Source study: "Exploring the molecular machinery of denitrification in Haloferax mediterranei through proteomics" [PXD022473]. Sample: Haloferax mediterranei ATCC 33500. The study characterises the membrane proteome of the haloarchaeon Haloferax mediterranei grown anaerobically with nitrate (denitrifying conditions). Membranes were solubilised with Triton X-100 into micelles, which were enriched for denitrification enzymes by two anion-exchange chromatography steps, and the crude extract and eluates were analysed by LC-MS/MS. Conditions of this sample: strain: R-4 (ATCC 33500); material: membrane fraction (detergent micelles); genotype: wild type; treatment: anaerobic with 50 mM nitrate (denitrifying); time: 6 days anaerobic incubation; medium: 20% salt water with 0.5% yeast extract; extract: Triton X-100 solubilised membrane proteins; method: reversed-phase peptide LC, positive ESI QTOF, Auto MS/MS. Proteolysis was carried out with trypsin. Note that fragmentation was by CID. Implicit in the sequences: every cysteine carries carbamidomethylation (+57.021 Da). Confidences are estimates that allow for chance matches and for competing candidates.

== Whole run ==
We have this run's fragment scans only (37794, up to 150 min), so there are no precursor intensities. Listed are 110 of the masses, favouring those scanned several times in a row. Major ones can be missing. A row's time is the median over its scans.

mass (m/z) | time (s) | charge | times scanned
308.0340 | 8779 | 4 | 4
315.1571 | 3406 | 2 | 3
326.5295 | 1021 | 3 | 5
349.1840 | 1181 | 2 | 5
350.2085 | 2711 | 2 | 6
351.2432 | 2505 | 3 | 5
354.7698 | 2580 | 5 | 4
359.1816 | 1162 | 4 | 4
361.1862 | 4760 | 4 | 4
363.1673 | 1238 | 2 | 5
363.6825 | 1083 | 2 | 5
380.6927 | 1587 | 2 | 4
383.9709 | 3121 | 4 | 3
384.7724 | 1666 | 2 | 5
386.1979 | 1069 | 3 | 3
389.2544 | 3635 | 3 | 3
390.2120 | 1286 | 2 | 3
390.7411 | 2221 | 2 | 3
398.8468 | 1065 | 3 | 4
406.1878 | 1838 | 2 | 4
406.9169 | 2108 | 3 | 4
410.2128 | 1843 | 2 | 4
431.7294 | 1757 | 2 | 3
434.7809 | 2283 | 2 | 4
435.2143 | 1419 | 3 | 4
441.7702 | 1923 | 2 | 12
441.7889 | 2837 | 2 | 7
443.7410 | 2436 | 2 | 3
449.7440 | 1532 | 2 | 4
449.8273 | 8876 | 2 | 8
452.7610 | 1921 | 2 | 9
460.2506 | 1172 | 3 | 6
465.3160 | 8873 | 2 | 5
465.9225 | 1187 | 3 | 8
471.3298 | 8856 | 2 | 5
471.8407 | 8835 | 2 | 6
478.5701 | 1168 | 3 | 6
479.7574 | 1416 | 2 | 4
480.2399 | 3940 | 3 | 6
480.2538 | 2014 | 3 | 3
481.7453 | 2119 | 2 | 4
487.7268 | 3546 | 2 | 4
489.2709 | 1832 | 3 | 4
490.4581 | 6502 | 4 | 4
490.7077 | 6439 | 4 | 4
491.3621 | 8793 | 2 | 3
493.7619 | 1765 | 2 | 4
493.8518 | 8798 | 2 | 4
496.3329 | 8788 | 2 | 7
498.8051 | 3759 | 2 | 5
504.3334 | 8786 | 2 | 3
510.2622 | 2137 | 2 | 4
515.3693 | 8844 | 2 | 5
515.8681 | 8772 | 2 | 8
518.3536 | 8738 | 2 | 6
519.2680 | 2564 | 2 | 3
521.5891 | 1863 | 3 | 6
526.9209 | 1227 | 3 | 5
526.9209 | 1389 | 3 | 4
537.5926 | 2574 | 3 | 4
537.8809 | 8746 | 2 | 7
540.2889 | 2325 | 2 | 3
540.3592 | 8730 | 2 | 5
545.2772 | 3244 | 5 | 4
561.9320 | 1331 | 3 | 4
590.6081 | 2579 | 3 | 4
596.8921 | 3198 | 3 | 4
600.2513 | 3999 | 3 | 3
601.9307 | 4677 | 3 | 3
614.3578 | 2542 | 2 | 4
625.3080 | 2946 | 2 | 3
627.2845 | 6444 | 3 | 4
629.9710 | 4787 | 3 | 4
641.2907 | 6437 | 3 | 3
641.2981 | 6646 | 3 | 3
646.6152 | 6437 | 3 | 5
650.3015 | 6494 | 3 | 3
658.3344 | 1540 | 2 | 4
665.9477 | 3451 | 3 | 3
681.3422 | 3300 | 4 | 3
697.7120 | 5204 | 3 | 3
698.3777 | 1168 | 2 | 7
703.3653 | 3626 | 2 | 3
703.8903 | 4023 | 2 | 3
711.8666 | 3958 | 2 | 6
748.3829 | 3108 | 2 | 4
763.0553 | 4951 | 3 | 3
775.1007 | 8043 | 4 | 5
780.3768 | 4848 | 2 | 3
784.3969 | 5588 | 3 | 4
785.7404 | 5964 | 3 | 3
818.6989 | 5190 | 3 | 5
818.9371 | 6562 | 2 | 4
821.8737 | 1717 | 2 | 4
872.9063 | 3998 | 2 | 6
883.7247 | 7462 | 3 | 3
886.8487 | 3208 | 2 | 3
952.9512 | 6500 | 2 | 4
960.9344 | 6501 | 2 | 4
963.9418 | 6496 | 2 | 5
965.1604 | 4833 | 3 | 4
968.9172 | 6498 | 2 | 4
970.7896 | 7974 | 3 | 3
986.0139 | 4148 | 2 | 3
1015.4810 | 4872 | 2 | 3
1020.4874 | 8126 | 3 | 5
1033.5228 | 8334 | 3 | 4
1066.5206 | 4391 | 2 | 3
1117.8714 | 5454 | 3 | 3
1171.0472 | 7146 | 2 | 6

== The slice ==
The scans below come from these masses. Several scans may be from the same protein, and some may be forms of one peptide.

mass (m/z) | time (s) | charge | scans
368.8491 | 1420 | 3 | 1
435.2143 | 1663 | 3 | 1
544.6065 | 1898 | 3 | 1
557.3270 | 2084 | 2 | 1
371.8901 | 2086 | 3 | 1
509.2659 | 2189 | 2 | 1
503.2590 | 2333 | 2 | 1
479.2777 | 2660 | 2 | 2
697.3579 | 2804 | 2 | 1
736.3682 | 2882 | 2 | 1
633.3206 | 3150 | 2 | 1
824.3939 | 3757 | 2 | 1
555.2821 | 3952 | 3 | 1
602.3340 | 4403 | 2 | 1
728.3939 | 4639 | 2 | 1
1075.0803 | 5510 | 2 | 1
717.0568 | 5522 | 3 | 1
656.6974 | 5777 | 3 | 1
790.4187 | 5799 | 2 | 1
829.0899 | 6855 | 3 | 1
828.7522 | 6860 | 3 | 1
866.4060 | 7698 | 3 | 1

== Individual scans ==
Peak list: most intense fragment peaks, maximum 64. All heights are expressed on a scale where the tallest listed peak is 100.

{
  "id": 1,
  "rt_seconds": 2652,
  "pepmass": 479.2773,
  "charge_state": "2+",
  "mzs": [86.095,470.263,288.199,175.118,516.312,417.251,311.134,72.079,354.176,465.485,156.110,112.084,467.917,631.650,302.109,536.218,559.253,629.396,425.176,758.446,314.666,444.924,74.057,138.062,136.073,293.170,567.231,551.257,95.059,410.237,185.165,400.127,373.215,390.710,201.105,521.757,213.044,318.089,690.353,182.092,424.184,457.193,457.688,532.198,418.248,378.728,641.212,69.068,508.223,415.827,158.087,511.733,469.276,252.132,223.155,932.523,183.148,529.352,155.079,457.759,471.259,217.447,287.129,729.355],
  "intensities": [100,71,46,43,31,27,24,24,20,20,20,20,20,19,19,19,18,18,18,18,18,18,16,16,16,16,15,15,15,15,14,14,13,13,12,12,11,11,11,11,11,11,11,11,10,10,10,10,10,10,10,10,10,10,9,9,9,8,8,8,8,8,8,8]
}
ID: QAELVEIR
Match confidence: fairly confident, 90%
Other candidates: none
Matched peaks: immonium V = 72.079, immonium L/I = 86.095, y1 = 175.118, b2-H2O = 182.092, y2 = 288.199, b3-H2O = 311.134, y3 = 417.251, parent-H2O²⁺ = 470.263, y4 = 516.312, y5 = 629.396, y6 = 758.446

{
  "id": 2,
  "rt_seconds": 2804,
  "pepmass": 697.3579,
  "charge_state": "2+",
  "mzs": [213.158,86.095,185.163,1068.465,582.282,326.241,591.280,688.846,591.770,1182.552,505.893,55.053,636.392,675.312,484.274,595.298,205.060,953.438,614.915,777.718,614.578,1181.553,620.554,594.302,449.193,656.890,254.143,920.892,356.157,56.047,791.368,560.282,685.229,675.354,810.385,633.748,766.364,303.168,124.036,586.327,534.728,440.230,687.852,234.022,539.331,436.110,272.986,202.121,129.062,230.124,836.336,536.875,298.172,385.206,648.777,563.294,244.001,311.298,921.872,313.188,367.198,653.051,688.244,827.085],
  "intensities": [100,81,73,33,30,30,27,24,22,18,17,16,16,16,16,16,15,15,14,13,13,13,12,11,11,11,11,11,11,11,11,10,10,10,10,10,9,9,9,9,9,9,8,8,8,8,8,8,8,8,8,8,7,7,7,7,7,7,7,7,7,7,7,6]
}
ID: LVIDGSNTSGFQR
Match confidence: fairly confident, 90%
Other candidates: none
Matched peaks: immonium L/I = 86.095, a2 = 185.163, b2 = 213.158, b3 = 326.241, internal-VIDG = 385.206, y10²⁺ = 534.728, y11-H2O²⁺ = 582.282, y11²⁺ = 591.280, y5 = 594.302, parent-NH3²⁺ = 688.846, y7-H2O = 791.368, y9 = 953.438, y10 = 1068.465, y11 = 1181.553, y11 M+1 = 1182.552

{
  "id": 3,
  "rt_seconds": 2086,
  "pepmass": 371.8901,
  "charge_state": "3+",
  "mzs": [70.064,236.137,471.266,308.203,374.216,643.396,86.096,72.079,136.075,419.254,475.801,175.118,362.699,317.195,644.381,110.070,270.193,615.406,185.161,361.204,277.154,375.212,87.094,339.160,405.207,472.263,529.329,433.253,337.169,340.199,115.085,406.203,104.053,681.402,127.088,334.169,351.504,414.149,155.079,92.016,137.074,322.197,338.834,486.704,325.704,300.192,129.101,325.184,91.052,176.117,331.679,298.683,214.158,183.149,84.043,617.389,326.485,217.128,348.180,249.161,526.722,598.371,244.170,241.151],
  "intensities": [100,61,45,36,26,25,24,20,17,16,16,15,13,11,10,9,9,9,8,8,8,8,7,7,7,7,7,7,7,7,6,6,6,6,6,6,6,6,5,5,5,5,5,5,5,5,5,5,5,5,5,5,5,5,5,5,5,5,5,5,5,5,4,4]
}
ID: YLRPLPGAAR
Match confidence: confident, 99%
Other candidates: none
Matched peaks: immonium P = 70.064, immonium L/I = 86.096, immonium Y = 136.075, y1 = 175.118, b3²⁺ = 217.128, y5²⁺ = 236.137, a2 = 249.161, internal-LR = 270.193, b2 = 277.154, y3 = 317.195, b5²⁺ = 322.197, y4 = 374.216, y8²⁺ = 419.254, b3 = 433.253, y5 = 471.266, y9²⁺ = 475.801, b5 = 643.396, y7 = 681.402

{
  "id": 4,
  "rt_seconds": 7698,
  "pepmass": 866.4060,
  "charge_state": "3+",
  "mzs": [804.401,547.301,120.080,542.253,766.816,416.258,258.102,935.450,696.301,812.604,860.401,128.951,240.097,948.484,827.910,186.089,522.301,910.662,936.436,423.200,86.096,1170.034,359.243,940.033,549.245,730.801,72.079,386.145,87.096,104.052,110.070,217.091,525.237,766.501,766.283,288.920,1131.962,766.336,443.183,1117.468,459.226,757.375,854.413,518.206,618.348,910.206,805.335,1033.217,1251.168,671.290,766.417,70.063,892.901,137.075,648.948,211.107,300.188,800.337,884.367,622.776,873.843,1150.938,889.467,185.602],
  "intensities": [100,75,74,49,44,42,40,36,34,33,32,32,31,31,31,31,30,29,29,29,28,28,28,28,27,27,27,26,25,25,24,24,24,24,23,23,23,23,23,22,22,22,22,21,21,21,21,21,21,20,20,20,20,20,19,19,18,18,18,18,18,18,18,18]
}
ID: NAEQVEEQGMGAFSALMGEAMGALR
Match confidence: fairly confident, 90%
Other candidates: none
Matched peaks: immonium V = 72.079, immonium L/I = 86.096, immonium M = 104.052, immonium F = 120.080, b2 = 186.089, y3 = 359.243, y4 = 416.258, b4 = 443.183, y9-H2O²⁺ = 459.226, b5-NH3 = 525.237, b5 = 542.253, y5 = 547.301, y6 = 618.348, b6 = 671.290, b7 = 800.337, y8 = 804.401, parent-H2O³⁺ = 860.401, y9 = 935.450

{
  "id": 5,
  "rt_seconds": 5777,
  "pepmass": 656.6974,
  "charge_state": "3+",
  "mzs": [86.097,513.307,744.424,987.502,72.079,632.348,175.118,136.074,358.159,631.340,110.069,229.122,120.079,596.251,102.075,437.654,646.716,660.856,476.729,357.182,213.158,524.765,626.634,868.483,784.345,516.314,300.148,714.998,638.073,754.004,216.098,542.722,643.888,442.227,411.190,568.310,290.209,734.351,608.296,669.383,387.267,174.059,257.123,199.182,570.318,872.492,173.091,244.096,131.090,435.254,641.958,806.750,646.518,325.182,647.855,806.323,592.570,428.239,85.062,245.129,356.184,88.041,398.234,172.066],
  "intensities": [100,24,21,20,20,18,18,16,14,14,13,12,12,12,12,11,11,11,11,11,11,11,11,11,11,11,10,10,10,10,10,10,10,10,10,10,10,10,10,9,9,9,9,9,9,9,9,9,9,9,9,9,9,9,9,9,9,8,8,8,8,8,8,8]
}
ID: VEIK(+43.01)GVQALDQIDEIVR
Match confidence: fairly confident, 85%
Other candidates: none
Matched peaks: immonium V = 72.079, immonium L/I = 86.097, y1 = 175.118, b2 = 229.122, internal-IDE = 358.159, y3 = 387.267, y7-NH3²⁺ = 428.239, b4 = 513.307, y4 = 516.314, b5 = 570.318, y5 = 631.340, b12-NH3²⁺ = 660.856, b6 = 669.383, y6 = 744.424, b8 = 868.483, y7 = 872.492, y8 = 987.502

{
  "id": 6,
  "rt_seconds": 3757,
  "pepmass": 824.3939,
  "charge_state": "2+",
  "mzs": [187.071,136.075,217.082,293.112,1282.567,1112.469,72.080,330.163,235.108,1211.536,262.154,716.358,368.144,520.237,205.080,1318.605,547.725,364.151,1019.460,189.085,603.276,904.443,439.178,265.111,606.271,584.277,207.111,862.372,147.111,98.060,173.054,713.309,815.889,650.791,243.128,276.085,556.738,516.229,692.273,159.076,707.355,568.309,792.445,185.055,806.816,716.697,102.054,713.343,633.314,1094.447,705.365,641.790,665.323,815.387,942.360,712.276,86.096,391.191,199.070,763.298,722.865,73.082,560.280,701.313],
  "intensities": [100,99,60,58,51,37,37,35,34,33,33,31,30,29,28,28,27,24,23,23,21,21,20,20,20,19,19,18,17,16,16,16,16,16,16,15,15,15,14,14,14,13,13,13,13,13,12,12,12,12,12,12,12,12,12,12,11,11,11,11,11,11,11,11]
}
ID: SELGELDEAALEESR
Match confidence: confident, 99%
Other candidates: none
Matched peaks: immonium L/I = 86.096, immonium E = 102.054, a2 = 189.085, b2-H2O = 199.070, b2 = 217.082, y2 = 262.154, b3 = 330.163, y3 = 391.191, b5 = 516.229, y4 = 520.237, y5 = 633.314, y13-H2O²⁺ = 707.355, y13²⁺ = 716.358, parent-H2O²⁺ = 815.387, parent-NH3²⁺ = 815.889, y8 = 904.443, y9 = 1019.460, y12 = 1318.605
Likely co-fragmented peptide: VAPDGYCVSYVAYEG (2+), giving y2 = 205.080, y3 = 368.144, y4 = 439.178, b6 = 603.276, y6 = 701.313, b8 = 862.372, b10 = 1112.469, b11 = 1211.536, b12 = 1282.567

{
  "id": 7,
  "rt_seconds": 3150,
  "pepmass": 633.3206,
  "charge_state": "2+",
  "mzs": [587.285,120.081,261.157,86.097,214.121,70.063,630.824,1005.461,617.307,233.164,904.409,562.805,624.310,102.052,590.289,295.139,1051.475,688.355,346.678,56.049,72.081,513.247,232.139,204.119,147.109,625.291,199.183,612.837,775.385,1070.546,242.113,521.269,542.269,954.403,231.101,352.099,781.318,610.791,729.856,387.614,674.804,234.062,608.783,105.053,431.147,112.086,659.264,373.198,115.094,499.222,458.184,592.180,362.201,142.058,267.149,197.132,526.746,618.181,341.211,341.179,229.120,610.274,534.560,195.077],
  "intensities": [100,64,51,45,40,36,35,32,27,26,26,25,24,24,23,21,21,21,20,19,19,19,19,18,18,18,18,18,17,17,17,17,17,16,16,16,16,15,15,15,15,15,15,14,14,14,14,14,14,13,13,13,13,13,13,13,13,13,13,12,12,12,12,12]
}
ID: LFTESAGAWQR
Match confidence: confident, 99%
Other candidates: none
Matched peaks: immonium L/I = 86.097, immonium E = 102.052, immonium R-NH3 = 112.086, immonium F = 120.081, a2 = 233.164, b2 = 261.157, b3 = 362.201, y5 = 617.307, parent-H2O²⁺ = 624.310, y6 = 688.355, y7 = 775.385, y8 = 904.409, y9 = 1005.461

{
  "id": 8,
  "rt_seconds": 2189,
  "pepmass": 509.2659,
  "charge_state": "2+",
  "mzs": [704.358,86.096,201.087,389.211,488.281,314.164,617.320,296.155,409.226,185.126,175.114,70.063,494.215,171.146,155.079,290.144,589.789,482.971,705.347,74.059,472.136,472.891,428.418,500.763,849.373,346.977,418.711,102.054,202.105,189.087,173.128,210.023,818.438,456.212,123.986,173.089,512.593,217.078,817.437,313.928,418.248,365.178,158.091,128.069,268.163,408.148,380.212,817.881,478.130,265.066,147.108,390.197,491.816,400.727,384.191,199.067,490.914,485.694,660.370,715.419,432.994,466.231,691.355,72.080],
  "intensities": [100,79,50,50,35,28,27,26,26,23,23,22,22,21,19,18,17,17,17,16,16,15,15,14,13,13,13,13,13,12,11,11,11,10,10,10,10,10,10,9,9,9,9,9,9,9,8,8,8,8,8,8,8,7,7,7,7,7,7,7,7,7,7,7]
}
ID: EAISEVVDR
Match confidence: confident, 99%
Other candidates: none
Matched peaks: immonium V = 72.080, immonium L/I = 86.096, a1 = 102.054, y1-NH3 = 158.091, a2 = 173.089, internal-AI = 185.126, b2 = 201.087, y2 = 290.144, b3-H2O = 296.155, y3 = 389.211, y7²⁺ = 409.226, y4 = 488.281, y5 = 617.320, y6 = 704.358, y7 = 817.437

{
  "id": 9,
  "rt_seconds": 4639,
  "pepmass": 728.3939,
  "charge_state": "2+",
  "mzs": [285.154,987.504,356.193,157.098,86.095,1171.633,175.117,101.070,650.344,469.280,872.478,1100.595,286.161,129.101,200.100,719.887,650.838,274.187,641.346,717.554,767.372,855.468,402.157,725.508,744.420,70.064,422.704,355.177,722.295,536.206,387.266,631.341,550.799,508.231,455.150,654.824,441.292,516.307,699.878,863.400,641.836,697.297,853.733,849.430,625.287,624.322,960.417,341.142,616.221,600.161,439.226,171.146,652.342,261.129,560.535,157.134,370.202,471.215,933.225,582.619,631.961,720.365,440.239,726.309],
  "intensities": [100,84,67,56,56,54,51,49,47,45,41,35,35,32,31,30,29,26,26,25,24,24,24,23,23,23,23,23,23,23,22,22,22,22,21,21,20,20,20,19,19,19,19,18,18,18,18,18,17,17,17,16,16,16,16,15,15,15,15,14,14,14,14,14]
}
Compared with scan 5, this peptide measures about 512.30 Da lighter. Shared peaks include that scan's y1, y3, y4, y5, y6, y7 and y8. Shifted by that mass: scan 5's b8 to 356.193 (b4 here).
ID: GVQALDQIDEIVR
Match confidence: confident, 99%
Other candidates: none
Matched peaks: immonium L/I = 86.095, immonium Q = 101.070, a2 = 129.101, b2 = 157.098, y1 = 175.117, internal-QA = 200.100, y2 = 274.187, b3 = 285.154, b4 = 356.193, y3 = 387.266, b5 = 469.280, y4 = 516.307, y9²⁺ = 550.799, y5 = 631.341, y11-H2O²⁺ = 641.346, y11-NH3²⁺ = 641.836, y11²⁺ = 650.344, y12²⁺ = 699.878, parent-NH3²⁺ = 719.887, y6 = 744.420, y7-NH3 = 855.468, y7 = 872.478, y8 = 987.504, y9 = 1100.595, y10 = 1171.633

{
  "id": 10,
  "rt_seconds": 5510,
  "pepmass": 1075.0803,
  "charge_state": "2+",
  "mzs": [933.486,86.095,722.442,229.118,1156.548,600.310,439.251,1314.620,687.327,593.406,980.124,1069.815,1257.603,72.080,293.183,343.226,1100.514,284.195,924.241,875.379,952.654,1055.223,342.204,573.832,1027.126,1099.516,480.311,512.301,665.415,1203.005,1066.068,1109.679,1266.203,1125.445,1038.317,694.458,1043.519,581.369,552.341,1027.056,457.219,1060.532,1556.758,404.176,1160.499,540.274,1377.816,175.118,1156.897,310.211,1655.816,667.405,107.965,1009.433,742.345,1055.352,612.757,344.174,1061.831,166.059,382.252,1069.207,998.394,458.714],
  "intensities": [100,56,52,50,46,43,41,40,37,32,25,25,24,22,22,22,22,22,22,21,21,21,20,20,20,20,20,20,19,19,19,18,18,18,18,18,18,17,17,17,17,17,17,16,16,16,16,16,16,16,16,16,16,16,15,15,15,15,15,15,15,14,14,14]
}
ID: LGIPLVEIGTGPDISSPEQAR
Match confidence: confident, 99%
Other candidates: none
Matched peaks: immonium V = 72.080, immonium L/I = 86.095, y1 = 175.118, b3 = 284.195, internal-PLV = 310.211, internal-LVE = 342.204, internal-PLVE = 439.251, internal-PLVEI = 552.341, b6 = 593.406, y5 = 600.310, b7 = 722.442, y18²⁺ = 933.486, parent-H2O²⁺ = 1066.068, y10 = 1099.516, y10 M+1 = 1100.514, y11 = 1156.548, y12 = 1257.603, y13 = 1314.620, y15 = 1556.758, y16 = 1655.816

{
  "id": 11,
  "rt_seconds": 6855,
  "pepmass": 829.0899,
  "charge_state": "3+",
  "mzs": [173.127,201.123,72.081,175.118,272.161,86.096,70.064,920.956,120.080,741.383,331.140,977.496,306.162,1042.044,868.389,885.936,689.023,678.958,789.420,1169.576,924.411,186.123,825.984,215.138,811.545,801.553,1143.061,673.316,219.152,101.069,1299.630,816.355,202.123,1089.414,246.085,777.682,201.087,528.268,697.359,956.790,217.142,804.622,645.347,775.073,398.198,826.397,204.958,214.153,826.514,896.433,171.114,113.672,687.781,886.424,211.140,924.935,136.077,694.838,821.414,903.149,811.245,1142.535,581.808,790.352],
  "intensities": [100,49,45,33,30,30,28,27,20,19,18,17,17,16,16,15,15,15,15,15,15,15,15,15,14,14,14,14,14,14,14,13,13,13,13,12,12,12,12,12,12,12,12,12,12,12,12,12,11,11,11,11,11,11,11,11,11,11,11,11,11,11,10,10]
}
ID: TVAMQIAELLDMNVVDQAHVMR isolated at M+1
Match confidence: fairly confident, 85%
Other candidates: none
Matched peaks: immonium V = 72.081, immonium L/I = 86.096, a2 = 173.127, y1 = 175.118, b2 = 201.123, b3 = 272.161, y2 = 306.162, y6 = 741.383, y16²⁺ = 920.956, y17²⁺ = 977.496, y11 = 1299.630

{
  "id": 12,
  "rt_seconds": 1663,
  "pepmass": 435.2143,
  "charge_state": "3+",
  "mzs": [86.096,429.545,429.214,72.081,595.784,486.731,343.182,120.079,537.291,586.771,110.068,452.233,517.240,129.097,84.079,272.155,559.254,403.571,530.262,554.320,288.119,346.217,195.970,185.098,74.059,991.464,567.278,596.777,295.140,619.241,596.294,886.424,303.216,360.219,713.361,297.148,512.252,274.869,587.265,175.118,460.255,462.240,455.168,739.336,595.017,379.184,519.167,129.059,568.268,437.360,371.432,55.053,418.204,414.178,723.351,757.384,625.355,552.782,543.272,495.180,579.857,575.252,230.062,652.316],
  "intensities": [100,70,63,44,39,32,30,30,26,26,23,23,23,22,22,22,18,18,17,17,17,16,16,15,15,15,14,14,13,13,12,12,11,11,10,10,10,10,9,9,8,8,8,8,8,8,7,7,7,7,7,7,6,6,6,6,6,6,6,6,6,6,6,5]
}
ID: LGTEFSDHAK(+43.01)R
Match confidence: fairly confident, 85%
Other candidates: none
Matched peaks: immonium L/I = 86.096, immonium F = 120.079, y1 = 175.118, internal-GTE = 288.119, y2 = 346.217, parent-H2O³⁺ = 429.214, parent-NH3³⁺ = 429.545, y7²⁺ = 452.233, b5-H2O = 530.262, y4-NH3 = 537.291, y4 = 554.320, y9²⁺ = 567.278, y10-H2O²⁺ = 586.771, y10-NH3²⁺ = 587.265, y10²⁺ = 595.784, y5-NH3 = 652.316, y6-NH3 = 739.336, y7-NH3 = 886.424

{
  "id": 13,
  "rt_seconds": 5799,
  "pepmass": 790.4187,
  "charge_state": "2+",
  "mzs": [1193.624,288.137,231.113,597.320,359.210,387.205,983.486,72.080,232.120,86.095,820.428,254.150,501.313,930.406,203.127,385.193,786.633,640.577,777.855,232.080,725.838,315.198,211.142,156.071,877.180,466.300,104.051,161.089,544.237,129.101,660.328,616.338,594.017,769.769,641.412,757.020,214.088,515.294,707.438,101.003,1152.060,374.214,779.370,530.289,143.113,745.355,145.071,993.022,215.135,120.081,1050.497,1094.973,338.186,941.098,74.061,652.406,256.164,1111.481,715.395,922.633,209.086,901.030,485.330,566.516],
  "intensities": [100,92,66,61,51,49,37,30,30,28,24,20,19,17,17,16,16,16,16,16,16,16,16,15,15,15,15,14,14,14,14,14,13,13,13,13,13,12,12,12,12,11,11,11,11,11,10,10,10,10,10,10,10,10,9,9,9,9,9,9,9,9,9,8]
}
ID: VMGVPLYGFDGLVGR
Match confidence: confident, 99%
Other candidates: none
Matched peaks: immonium V = 72.080, immonium L/I = 86.095, immonium M = 104.051, immonium F = 120.081, internal-PL = 211.142, b2 = 231.113, internal-GVP = 254.150, b3 = 288.137, a4 = 359.210, b4 = 387.205, y5 = 501.313, y11²⁺ = 597.320, y6 = 616.338, y8 = 820.428, y9 = 983.486, y11 = 1193.624

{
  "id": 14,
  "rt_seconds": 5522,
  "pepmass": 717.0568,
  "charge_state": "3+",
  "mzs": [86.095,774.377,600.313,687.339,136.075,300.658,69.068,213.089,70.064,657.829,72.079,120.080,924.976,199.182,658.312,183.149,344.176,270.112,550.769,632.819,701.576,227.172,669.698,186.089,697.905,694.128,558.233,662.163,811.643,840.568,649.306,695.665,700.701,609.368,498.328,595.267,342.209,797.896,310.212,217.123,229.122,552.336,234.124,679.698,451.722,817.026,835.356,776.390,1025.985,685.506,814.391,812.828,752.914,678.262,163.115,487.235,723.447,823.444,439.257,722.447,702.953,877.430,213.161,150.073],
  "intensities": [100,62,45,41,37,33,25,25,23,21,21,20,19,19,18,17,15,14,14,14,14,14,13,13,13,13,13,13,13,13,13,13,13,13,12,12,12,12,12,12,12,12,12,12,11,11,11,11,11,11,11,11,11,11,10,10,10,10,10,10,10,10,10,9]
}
ID: LGIPLVEIGTGPDISSPEQAR
Match confidence: fairly confident, 90%
Other candidates: none
Matched peaks: immonium P = 70.064, immonium L/I = 86.095, internal-GPD = 270.112, y5²⁺ = 300.658, internal-PLV = 310.212, y6²⁺ = 344.176, internal-PLVE = 439.257, y5 = 600.313, y13-NH3²⁺ = 649.306, y6 = 687.339, b7 = 722.447, y7 = 774.377, y18-NH3²⁺ = 924.976

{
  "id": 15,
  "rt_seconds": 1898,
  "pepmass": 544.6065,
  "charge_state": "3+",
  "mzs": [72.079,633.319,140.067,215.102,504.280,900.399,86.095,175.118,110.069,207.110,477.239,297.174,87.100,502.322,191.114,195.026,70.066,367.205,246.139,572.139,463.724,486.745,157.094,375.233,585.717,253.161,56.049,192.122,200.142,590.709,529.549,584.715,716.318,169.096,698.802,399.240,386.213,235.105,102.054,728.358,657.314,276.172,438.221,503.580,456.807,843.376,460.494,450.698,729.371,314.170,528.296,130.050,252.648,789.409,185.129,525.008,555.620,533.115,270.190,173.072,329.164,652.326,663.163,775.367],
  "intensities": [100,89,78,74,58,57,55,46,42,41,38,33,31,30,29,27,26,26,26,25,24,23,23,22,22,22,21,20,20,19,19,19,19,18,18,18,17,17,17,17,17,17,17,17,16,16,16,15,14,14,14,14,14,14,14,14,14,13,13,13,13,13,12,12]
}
ID: IREEEADGVEEVTR
Match confidence: fairly confident, 90%
Other candidates: none
Matched peaks: immonium V = 72.079, immonium L/I = 86.095, immonium E = 102.054, y1 = 175.118, b3-H2O²⁺ = 191.114, b2-NH3 = 253.161, b2 = 270.190, b5²⁺ = 329.164, y3 = 375.233, b3 = 399.240, b8²⁺ = 450.698, y4 = 504.280, y5 = 633.319, b5 = 657.314, b6 = 728.358, y7 = 789.409, b7 = 843.376, b8 = 900.399

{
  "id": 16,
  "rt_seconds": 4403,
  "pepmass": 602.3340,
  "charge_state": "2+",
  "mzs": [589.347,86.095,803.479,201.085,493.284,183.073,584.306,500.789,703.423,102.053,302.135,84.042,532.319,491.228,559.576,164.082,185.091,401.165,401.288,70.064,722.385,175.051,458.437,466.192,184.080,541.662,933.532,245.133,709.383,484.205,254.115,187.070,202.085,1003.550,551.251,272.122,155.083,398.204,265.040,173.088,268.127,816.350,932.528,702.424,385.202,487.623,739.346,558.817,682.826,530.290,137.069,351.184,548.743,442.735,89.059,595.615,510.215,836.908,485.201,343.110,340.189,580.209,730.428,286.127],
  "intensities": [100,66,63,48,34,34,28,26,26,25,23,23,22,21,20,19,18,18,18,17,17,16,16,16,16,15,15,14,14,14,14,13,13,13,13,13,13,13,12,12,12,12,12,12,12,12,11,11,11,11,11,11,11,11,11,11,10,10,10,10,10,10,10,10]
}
ID: EAAETIGMLLR
Match confidence: fairly confident, 90%
Other candidates: none
Matched peaks: immonium L/I = 86.095, a1 = 102.053, a2 = 173.088, b2-H2O = 183.073, b2 = 201.085, internal-ML = 245.133, b3-H2O = 254.115, b3 = 272.122, internal-AET = 302.135, b4 = 401.165, y3 = 401.288, b5-H2O = 484.205, y9-H2O²⁺ = 493.284, y4 = 532.319, y5 = 589.347, y6 = 702.424, y7 = 803.479, y8 = 932.528, y9 = 1003.550

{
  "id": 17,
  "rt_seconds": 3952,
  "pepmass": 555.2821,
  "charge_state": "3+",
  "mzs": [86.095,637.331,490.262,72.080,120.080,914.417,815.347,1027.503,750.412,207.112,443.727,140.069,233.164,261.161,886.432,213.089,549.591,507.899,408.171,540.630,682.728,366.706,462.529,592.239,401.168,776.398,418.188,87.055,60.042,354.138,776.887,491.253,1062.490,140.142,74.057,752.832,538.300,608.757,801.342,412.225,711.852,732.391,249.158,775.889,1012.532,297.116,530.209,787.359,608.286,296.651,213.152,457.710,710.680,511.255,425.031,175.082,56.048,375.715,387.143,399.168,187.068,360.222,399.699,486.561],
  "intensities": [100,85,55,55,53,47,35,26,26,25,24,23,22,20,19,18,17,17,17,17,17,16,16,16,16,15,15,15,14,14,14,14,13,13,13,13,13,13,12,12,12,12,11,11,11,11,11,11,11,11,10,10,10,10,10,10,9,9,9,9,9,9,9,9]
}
ID: IEERDDGVLFSLDR
Match confidence: fairly confident, 90%
Other candidates: none
Matched peaks: immonium V = 72.080, immonium L/I = 86.095, immonium F = 120.080, internal-LF-CO = 233.164, internal-LF = 261.161, y6-H2O²⁺ = 366.706, y6²⁺ = 375.715, b7-H2O²⁺ = 399.168, b8²⁺ = 457.710, y4 = 490.262, b4-NH3 = 511.255, y5 = 637.331, y6-H2O = 732.391, y6 = 750.412, y13²⁺ = 775.889, y13²⁺ M+1 = 776.398, a7 = 787.359, b7 = 815.347, b8 = 914.417, b9 = 1027.503

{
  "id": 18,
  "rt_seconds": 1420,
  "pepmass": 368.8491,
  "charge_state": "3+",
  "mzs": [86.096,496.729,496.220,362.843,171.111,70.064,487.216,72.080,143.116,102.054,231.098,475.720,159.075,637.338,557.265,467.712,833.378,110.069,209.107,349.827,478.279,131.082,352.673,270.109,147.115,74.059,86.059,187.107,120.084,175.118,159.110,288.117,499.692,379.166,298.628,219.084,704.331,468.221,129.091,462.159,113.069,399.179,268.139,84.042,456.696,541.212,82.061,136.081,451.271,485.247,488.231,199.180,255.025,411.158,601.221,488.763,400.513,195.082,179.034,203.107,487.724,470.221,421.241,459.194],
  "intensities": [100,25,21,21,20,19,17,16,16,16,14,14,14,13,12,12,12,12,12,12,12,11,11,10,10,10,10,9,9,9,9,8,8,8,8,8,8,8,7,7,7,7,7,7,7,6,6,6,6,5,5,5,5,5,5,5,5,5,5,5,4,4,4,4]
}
ID: LGTEFSDHAK
Match confidence: confident, 99%
Other candidates: none
Matched peaks: y1²⁺ = 74.059, immonium L/I = 86.096, immonium E = 102.054, immonium H = 110.069, immonium F = 120.084, a2 = 143.116, y1 = 147.115, internal-GT = 159.075, b2 = 171.111, internal-TE = 231.098, internal-GTE = 288.117, y6²⁺ = 352.673, parent-H2O³⁺ = 362.843, internal-SDHA = 411.158, y8-NH3²⁺ = 459.194, y8²⁺ = 467.712, y9-H2O²⁺ = 487.216, y9²⁺ = 496.220, y5 = 557.265, y6 = 704.331, y7 = 833.378

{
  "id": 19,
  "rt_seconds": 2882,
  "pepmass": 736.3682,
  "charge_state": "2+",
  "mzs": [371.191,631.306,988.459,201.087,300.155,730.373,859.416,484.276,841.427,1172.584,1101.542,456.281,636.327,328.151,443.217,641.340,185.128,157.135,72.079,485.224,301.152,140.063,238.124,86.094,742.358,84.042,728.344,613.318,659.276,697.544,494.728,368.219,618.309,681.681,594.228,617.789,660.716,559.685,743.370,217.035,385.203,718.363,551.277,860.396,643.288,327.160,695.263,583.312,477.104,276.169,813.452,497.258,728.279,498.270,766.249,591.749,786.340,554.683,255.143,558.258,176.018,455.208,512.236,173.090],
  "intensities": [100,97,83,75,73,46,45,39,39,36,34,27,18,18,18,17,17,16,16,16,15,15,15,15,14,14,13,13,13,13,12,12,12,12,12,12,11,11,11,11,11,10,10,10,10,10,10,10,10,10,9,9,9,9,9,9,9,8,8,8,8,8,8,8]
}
ID: AEVAIEEVPEETR
Match confidence: confident, 99%
Other candidates: none
Matched peaks: immonium V = 72.079, internal-AI-CO = 157.135, a2 = 173.090, internal-AI = 185.128, b2 = 201.087, y2 = 276.169, b3 = 300.155, b4 = 371.191, a5 = 456.281, b5 = 484.276, y8²⁺ = 494.728, y9²⁺ = 551.277, b6 = 613.318, y5 = 631.306, y11²⁺ = 636.327, y6 = 730.373, b7 = 742.358, b8 = 841.427, y7 = 859.416, y8 = 988.459, y9 = 1101.542, y10 = 1172.584

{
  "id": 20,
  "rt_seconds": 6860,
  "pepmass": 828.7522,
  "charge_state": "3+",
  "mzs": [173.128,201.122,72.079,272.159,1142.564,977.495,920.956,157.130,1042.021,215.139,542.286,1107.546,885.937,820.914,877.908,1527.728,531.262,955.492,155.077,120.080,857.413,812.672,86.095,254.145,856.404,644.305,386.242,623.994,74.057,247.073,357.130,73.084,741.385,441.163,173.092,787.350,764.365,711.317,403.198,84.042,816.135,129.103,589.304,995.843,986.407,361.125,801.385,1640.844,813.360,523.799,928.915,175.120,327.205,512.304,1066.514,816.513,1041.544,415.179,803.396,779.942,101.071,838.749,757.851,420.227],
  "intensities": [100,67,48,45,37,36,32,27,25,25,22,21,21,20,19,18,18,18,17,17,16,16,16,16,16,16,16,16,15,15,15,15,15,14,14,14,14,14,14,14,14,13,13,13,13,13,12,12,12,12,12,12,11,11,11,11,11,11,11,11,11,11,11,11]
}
ID: TVAMQIAELLDMNVVDQAHVMR
Match confidence: confident, 99%
Other candidates: none
Matched peaks: immonium V = 72.079, immonium L/I = 86.095, immonium Q = 101.071, a2 = 173.128, y1 = 175.120, b2 = 201.122, internal-DM = 247.073, b3-H2O = 254.145, b3 = 272.159, b4 = 403.198, b5 = 531.262, y4 = 542.286, y6 = 741.385, y13²⁺ = 764.365, y14²⁺ = 820.914, y7 = 856.404, y7 M+1 = 857.413, y16²⁺ = 920.956, y8 = 955.492, y17²⁺ = 977.495, y18²⁺ = 1041.544, y20²⁺ = 1142.564, y13 = 1527.728, y14 = 1640.844

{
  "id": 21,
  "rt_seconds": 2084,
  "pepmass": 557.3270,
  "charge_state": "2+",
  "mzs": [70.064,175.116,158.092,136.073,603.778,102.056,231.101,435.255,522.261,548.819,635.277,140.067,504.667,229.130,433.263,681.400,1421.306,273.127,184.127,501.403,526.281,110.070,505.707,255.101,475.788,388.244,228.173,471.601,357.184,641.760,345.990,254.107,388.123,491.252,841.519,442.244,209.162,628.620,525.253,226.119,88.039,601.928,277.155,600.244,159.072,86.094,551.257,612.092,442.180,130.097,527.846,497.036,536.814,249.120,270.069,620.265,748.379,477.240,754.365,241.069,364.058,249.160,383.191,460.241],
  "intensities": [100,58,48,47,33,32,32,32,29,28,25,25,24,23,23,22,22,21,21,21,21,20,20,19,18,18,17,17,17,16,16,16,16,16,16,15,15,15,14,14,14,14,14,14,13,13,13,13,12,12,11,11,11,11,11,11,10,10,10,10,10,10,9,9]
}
Same neutral mass as scan 3, in a different charge state and at about the same time. The peaks in common include scan 3's b2, b3, y1 and y7.
ID: YLRPLPGAAR
Match confidence: fairly confident, 90%
Other candidates: none
Matched peaks: immonium P = 70.064, immonium L/I = 86.094, y1-NH3 = 158.092, y1 = 175.116, internal-PGA = 226.119, y2-NH3 = 229.130, a2 = 249.160, b2 = 277.155, y4-NH3 = 357.184, b3 = 433.263, parent-NH3²⁺ = 548.819, y7 = 681.400

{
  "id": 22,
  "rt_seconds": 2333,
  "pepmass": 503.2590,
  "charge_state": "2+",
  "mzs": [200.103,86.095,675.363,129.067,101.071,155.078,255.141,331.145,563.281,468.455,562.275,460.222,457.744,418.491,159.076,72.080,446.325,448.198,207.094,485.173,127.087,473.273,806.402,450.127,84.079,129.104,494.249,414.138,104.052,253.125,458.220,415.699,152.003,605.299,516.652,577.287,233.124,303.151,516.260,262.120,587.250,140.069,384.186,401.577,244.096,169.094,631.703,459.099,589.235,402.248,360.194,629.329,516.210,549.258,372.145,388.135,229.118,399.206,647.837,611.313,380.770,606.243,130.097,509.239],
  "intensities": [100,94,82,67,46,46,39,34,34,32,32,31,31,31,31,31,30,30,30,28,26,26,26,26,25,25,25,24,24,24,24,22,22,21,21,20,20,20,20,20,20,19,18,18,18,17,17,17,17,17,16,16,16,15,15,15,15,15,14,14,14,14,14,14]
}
ID: AGAMLCNIR
Match confidence: fairly confident, 90%
Other candidates: none
Matched peaks: immonium L/I = 86.095, a2 = 101.071, immonium M = 104.052, b2 = 129.067, b3 = 200.103, a4 = 303.151, b4 = 331.145, y3 = 402.248, parent-H2O²⁺ = 494.249, y4 = 562.275, y5 = 675.363, y6 = 806.402

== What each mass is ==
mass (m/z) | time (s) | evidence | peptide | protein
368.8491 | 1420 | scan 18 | LGTEFSDHAK | gatE
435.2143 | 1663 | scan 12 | LGTEFSDHAK(+43.01)R | gatE
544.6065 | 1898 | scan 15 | IREEEADGVEEVTR | Ferritin-like domain-containing protein (I3R2U2)
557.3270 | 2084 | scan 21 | YLRPLPGAAR | gatE
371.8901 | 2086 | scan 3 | YLRPLPGAAR | gatE
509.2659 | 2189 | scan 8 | EAISEVVDR | gatE
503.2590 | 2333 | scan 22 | AGAMLCNIR | glnA2
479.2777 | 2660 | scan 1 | QAELVEIR | gatE
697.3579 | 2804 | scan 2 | LVIDGSNTSGFQR | gatE
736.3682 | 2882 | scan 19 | AEVAIEEVPEETR | gatE
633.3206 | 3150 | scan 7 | LFTESAGAWQR | glnA2
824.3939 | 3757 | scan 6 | SELGELDEAALEESR | gatE
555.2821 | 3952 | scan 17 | IEERDDGVLFSLDR | gatE
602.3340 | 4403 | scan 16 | EAAETIGMLLR | gatE
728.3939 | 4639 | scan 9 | GVQALDQIDEIVR | gatE
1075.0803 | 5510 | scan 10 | LGIPLVEIGTGPDISSPEQAR | gatE
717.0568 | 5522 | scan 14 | LGIPLVEIGTGPDISSPEQAR | gatE
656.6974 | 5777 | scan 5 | VEIK(+43.01)GVQALDQIDEIVR | gatE
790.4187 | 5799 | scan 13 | VMGVPLYGFDGLVGR | gatE
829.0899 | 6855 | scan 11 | TVAMQIAELLDMNVVDQAHVMR isolated at M+1 | gatE
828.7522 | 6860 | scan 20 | TVAMQIAELLDMNVVDQAHVMR | gatE
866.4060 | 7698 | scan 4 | NAEQVEEQGMGAFSALMGEAMGALR | gatE

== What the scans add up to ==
- Scans 1, 2, 3, 4, 5, 6, 8, 9, 10, 11, 12, 13, 14, 16, 17, 18, 19, 20 and 21: 16 peptides of Glutamyl-tRNA(Gln) amidotransferase subunit E (gatE, I3R8K8). These scans cover residues 56-70, 102-123, 125-137, 169-214, 240-256, 262-269, 307-321, 329-339, 397-409, 419-428 and 571-604 of its 624 residues.
- Scans 7 and 22: 2 peptides of Gamma-glutamylputrescine synthetase (glnA2, I3R584). These scans cover residues 93-101 and 429-439 of its 446 residues.